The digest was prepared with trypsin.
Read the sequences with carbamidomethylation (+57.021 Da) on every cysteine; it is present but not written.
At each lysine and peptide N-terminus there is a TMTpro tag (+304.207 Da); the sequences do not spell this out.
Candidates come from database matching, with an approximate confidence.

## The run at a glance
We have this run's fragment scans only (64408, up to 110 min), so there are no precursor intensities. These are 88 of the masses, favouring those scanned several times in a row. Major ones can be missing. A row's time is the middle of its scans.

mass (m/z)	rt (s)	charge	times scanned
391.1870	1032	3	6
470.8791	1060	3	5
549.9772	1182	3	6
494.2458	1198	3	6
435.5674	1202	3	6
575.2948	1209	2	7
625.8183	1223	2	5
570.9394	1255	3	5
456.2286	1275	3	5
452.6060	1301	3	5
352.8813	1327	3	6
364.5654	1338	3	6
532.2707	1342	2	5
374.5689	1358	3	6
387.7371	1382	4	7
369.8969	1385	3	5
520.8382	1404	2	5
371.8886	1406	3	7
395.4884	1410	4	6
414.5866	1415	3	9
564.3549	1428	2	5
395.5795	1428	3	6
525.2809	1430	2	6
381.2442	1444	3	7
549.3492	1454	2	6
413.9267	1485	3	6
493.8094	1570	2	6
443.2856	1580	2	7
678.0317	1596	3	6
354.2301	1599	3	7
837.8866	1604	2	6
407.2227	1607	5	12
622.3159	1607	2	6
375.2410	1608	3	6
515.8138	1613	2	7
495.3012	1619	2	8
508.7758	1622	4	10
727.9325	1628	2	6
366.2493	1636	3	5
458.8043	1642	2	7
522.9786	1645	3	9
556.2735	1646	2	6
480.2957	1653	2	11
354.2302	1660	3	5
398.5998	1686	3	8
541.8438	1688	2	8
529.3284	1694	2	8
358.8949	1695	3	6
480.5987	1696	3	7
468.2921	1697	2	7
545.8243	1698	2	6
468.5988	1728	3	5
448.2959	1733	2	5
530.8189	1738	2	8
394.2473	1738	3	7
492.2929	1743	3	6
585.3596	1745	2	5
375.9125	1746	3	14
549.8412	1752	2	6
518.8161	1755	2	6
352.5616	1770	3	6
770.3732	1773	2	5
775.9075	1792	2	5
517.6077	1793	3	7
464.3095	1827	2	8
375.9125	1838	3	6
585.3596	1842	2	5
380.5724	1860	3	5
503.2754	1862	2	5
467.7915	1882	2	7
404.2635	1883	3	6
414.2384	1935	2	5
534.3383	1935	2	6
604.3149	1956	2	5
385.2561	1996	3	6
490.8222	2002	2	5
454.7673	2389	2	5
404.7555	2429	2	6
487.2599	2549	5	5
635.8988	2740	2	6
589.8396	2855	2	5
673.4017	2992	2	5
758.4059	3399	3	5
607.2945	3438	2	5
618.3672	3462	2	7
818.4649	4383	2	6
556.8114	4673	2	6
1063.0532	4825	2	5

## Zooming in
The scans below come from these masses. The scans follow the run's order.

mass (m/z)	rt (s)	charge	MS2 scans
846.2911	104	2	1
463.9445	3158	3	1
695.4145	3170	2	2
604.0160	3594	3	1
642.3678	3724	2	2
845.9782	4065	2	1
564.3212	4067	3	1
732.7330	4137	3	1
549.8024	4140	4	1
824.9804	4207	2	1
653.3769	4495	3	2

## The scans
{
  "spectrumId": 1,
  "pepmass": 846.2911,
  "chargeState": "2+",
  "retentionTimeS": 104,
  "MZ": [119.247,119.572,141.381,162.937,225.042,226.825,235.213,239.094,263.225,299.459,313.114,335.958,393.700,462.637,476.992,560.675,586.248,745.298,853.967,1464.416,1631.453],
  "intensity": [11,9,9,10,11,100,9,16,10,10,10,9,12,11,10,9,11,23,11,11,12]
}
Assignment: no reliable match

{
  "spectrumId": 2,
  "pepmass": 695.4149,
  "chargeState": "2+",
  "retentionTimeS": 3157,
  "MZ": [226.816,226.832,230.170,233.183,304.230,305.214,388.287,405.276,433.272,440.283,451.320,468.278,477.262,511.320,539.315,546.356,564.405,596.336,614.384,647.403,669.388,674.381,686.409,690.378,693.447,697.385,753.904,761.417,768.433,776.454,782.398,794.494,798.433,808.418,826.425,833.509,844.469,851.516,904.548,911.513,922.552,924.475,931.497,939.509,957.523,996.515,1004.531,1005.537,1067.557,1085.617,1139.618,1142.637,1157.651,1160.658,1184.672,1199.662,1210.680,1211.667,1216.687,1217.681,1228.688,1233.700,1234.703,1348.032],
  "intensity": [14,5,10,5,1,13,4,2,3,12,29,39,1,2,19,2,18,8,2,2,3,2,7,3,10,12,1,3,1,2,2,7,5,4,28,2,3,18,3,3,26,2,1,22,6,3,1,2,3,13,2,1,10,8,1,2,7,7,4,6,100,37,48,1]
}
Assignment: YAGTELK
Estimated confidence: firm, 99%
Fragment assignments: cleaved tag at 305.21, a1 at 440.28, y1 at 451.32, b1 at 468.28, a2 at 511.32, b2 at 539.32, y2 at 564.41, b3 at 596.34, a4 at 669.39, p-H2O²⁺ at 686.41, y3 at 693.45, b4 at 697.39, y4 at 794.49, a5 at 798.43, b5-H2O at 808.42, b5 at 826.43, y5-H2O at 833.51, y5 at 851.52, y6-H2O at 904.55, a6 at 911.51, y6 at 922.55, b6 at 939.51

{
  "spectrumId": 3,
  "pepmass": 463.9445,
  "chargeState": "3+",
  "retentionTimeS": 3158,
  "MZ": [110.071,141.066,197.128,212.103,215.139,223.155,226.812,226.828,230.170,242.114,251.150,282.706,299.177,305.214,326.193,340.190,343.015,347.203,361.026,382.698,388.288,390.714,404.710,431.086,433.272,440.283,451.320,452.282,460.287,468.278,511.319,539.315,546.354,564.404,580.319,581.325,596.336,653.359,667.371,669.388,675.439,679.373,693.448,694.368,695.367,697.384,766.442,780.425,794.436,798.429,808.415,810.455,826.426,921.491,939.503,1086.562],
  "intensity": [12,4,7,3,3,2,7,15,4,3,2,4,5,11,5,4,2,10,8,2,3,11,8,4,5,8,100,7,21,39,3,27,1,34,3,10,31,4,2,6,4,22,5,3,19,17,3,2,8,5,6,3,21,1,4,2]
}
Same neutral mass as scan 2, in a different charge state and at about the same time. The peaks in common include scan 2's b2, b3, b4, b5, b6, y1, y2 and y3.
Assignment: YAGTELK
Estimated confidence: firm, 99%
Fragment assignments: y2²⁺ at 282.71, cleaved tag at 305.21, a1 at 440.28, y1 at 451.32, b1 at 468.28, a2 at 511.32, b2 at 539.32, y2 at 564.40, b3 at 596.34, a4 at 669.39, y3-H2O at 675.44, b4-H2O at 679.37, y3 at 693.45, b4 at 697.38, a5 at 798.43, b5-H2O at 808.42, b5 at 826.43, b6 at 939.50
Probably mixed in: FENVHLATR (3+), giving y3 at 347.20, y4 at 460.29, b2 at 581.33, b3 at 695.37, b4 at 794.44, y7 at 810.46

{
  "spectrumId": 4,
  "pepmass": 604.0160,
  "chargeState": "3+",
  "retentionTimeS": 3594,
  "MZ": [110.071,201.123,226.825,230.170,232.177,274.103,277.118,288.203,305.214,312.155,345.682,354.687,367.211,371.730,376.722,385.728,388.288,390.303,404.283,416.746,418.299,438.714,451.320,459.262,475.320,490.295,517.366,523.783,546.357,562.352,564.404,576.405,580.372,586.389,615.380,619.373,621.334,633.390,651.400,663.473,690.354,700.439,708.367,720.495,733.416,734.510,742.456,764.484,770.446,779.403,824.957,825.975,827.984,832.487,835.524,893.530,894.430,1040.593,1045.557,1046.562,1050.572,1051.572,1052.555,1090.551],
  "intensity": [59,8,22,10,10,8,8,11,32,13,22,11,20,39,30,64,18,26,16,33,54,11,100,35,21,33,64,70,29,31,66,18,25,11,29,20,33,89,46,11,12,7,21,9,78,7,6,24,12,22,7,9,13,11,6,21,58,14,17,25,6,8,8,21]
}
Assignment: VAASHFELAEK
Estimated confidence: firm, 99%
Fragment assignments: immonium H at 110.07, int. FE at 277.12, cleaved tag at 305.21, b5-H2O²⁺ at 376.72, b5²⁺ at 385.73, b1 at 404.28, y1 at 451.32, b6²⁺ at 459.26, b2 at 475.32, b7²⁺ at 523.78, b3 at 546.36, y2-H2O at 562.35, b4-H2O at 615.38, b4 at 633.39, y3 at 651.40, a5 at 742.46, y4 at 764.48, b5 at 770.45, y5 at 893.53, y6 at 1040.59, b7 at 1046.56

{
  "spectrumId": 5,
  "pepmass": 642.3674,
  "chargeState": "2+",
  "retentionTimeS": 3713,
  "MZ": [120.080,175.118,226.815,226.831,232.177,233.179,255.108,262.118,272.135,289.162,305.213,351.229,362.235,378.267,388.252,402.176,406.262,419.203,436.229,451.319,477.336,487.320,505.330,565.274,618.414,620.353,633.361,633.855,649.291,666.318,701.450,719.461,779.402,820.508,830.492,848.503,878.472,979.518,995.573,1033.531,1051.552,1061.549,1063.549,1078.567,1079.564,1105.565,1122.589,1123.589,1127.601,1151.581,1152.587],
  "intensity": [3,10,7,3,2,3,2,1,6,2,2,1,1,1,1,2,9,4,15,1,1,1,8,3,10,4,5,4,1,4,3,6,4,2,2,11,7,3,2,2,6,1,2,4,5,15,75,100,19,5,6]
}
Assignment: TVLTEFNR
Estimated confidence: firm, 99%
Fragment assignments: immonium F at 120.08, y1 at 175.12, y2-NH3 at 272.14, y2 at 289.16, cleaved tag at 305.21, a1 at 378.27, b1 at 406.26, y3-NH3 at 419.20, y3 at 436.23, a2 at 477.34, b2-H2O at 487.32, b2 at 505.33, y4 at 565.27, b3 at 618.41, p-H2O²⁺ at 633.36, p-NH3²⁺ at 633.86, y5-NH3 at 649.29, y5 at 666.32, b4-H2O at 701.45, b4 at 719.46, y6 at 779.40, a5 at 820.51, b5-H2O at 830.49, b5 at 848.50, y7 at 878.47, b6 at 995.57

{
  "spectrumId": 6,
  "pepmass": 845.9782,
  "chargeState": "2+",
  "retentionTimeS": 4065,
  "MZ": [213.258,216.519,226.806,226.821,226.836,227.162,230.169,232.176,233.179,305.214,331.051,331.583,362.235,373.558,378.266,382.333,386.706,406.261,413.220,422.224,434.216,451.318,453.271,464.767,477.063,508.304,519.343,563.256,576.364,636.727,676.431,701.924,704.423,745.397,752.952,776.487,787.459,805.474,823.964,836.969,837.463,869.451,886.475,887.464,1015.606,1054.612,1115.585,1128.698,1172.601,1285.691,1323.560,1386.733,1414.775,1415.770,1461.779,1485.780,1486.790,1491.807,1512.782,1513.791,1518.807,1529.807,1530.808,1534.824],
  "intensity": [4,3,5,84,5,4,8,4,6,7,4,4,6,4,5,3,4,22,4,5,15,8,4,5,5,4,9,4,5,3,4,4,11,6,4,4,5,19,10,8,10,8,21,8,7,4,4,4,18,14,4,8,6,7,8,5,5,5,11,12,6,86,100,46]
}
Assignment: TIGQTPLIEMQR
Estimated confidence: firm, 99%
Fragment assignments: cleaved tag at 305.21, a1 at 378.27, y6-NH3²⁺ at 386.71, b1 at 406.26, y3 at 434.22, int. PLIE at 453.27, b2 at 519.34, y4 at 563.26, b3 at 576.36, a4 at 676.43, b4 at 704.42, b5-H2O at 787.46, b5 at 805.47, p-H2O²⁺ at 836.97, p-NH3²⁺ at 837.46, y7-NH3 at 869.45, y7 at 886.48, b7 at 1015.61, y9 at 1115.59, b8 at 1128.70, y10 at 1172.60, y11 at 1285.69

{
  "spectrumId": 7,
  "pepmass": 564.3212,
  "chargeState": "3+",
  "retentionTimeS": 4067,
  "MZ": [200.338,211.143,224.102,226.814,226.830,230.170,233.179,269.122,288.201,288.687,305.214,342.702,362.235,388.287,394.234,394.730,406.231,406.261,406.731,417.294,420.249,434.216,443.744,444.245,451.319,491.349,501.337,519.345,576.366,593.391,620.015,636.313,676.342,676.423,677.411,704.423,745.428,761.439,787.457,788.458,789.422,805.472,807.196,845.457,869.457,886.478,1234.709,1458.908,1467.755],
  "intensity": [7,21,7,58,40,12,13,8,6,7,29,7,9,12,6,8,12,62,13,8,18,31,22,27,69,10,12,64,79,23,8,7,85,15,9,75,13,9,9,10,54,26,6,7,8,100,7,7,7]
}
The same neutral mass as scan 6, in a different charge state and at about the same time. The peaks in common include that scan's b1, b2, b3, b4, b5, y3 and y7.
Assignment: TIGQTPLIEMQR
Estimated confidence: firm, 99%
Fragment assignments: int. PL at 211.14, cleaved tag at 305.21, b1 at 406.26, y3 at 434.22, y7²⁺ at 443.74, a2 at 491.35, b2-H2O at 501.34, b2 at 519.35, b3 at 576.37, y5 at 676.34, b4 at 704.42, b5-H2O at 787.46, y6 at 789.42, b5 at 805.47, y7-NH3 at 869.46, y7 at 886.48

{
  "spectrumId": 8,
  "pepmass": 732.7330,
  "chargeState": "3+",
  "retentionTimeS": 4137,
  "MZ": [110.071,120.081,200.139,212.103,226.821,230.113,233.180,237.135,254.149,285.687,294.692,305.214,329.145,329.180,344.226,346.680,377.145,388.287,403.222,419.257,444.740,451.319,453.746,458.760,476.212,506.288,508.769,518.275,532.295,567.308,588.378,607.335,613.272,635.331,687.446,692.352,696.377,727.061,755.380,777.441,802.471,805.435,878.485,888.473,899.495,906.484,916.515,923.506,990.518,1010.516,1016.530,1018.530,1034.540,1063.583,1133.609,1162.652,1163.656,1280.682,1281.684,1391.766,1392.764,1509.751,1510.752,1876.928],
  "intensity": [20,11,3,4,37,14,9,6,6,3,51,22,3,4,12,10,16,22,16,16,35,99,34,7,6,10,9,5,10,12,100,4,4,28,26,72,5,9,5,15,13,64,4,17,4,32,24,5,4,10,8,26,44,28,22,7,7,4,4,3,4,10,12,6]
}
Assignment: NSEGLTQVFNDVHK
Estimated confidence: firm, 99%
Fragment assignments: immonium H at 110.07, immonium F at 120.08, int. TQ-H2O at 212.10, int. TQ at 230.11, int. VH at 237.14, y2²⁺ at 294.69, cleaved tag at 305.21, int. NDV at 329.15, int. TQV at 329.18, y3²⁺ at 344.23, int. FND at 377.15, b1 at 419.26, y1 at 451.32, y5²⁺ at 458.76, int. VFND at 476.21, b2 at 506.29, y6²⁺ at 532.30, y2 at 588.38, a3 at 607.34, b3 at 635.33, y3 at 687.45, b4 at 692.35, y9²⁺ at 696.38, p-NH3³⁺ at 727.06, a5 at 777.44, y4 at 802.47, b5 at 805.44, a6 at 878.49, b6-H2O at 888.47, y5-NH3 at 899.50, b6 at 906.48, y5 at 916.52, b7-H2O at 1016.53, b7 at 1034.54, y6 at 1063.58, b8 at 1133.61, y7 at 1162.65, y7 M+1 at 1163.66, b9 at 1280.68, b9 M+1 at 1281.68, y9 at 1391.77, y9 M+1 at 1392.76, b11 at 1509.75, b11 M+1 at 1510.75

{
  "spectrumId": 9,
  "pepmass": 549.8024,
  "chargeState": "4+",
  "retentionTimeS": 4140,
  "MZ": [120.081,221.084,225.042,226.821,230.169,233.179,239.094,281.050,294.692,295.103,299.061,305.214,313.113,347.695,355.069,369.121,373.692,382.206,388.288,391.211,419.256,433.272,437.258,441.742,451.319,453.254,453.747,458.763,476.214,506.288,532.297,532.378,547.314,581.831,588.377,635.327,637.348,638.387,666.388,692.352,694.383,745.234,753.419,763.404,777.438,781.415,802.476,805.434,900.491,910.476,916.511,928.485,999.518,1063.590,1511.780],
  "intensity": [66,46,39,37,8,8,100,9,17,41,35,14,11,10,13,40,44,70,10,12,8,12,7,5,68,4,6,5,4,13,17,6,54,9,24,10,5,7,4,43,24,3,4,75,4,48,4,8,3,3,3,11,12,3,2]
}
Same neutral mass as scan 8, at another charge and at about the same time. Recurring here: scan 8's y1, y2, y2²⁺, y4, y5, y5²⁺, y6 and y6²⁺.
Assignment: NSEGLTQVFNDVHK
Estimated confidence: firm, 99%
Fragment assignments: immonium F at 120.08, y2²⁺ at 294.69, cleaved tag at 305.21, b1 at 419.26, y1 at 451.32, y5²⁺ at 458.76, int. VFND at 476.21, b2 at 506.29, y6²⁺ at 532.30, y7²⁺ at 581.83, y2 at 588.38, b3 at 635.33, y8-NH3²⁺ at 637.35, b4 at 692.35, a5 at 777.44, y4 at 802.48, b5 at 805.43, y5 at 916.51, y6 at 1063.59

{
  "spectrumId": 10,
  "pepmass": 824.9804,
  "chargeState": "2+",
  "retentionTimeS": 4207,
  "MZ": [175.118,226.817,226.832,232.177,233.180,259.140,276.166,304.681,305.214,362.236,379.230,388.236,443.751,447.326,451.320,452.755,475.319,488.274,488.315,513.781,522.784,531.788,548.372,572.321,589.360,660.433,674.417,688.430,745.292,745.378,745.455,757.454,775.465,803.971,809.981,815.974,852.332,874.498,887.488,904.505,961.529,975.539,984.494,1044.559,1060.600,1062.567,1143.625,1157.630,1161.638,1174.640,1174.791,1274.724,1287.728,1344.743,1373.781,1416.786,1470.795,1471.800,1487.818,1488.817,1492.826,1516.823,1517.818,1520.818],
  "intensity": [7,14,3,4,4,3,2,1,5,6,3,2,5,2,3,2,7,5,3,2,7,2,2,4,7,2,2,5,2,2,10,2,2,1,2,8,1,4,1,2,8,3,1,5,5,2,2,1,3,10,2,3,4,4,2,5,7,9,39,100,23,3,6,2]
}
Assignment: GLNVSEASVLVTR
Estimated confidence: firm, 99%
Fragment assignments: y1 at 175.12, y2-NH3 at 259.14, y2 at 276.17, cleaved tag at 305.21, b1 at 362.24, a2 at 447.33, b2 at 475.32, y4 at 488.32, b3 at 589.36, a4 at 660.43, y6 at 674.42, b4 at 688.43, y7 at 745.46, b5-H2O at 757.45, b5 at 775.47, p-H2O²⁺ at 815.97, y8 at 874.50, b6 at 904.51, y9 at 961.53, b7 at 975.54, b8-H2O at 1044.56, y10 at 1060.60, b8 at 1062.57, b9-H2O at 1143.63, b9 at 1161.64, y11 at 1174.64, b10 at 1274.72, y12 at 1287.73, b11 at 1373.78

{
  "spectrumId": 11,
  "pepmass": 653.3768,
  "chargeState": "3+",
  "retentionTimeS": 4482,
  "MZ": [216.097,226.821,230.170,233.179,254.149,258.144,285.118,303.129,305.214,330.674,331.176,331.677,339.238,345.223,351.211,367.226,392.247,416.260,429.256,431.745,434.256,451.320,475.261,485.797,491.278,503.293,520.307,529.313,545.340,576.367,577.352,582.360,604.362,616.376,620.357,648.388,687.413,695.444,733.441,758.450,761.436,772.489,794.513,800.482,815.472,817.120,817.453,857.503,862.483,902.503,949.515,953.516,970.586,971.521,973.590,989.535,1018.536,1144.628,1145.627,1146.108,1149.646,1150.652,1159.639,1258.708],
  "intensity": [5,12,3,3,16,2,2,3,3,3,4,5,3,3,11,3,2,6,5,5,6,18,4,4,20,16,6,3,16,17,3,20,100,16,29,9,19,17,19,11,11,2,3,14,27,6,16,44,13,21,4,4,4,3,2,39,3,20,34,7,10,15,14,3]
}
Assignment: SLDIESSQVLMK
Estimated confidence: firm, 99%
Fragment assignments: cleaved tag at 305.21, b1 at 392.25, y1 at 451.32, y2 at 582.36, b3 at 620.36, y3 at 695.44, b4 at 733.44, y4 at 794.51, b5 at 862.48, b6 at 949.52, b7-H2O at 1018.54

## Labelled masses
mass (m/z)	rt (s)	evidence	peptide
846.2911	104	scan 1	unknown
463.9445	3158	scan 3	YAGTELK
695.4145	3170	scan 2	YAGTELK
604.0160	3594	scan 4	VAASHFELAEK
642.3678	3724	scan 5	TVLTEFNR
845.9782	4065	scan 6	TIGQTPLIEMQR
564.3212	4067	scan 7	TIGQTPLIEMQR
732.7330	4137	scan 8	NSEGLTQVFNDVHK
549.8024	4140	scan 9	NSEGLTQVFNDVHK
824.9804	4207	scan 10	GLNVSEASVLVTR
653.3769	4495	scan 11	SLDIESSQVLMK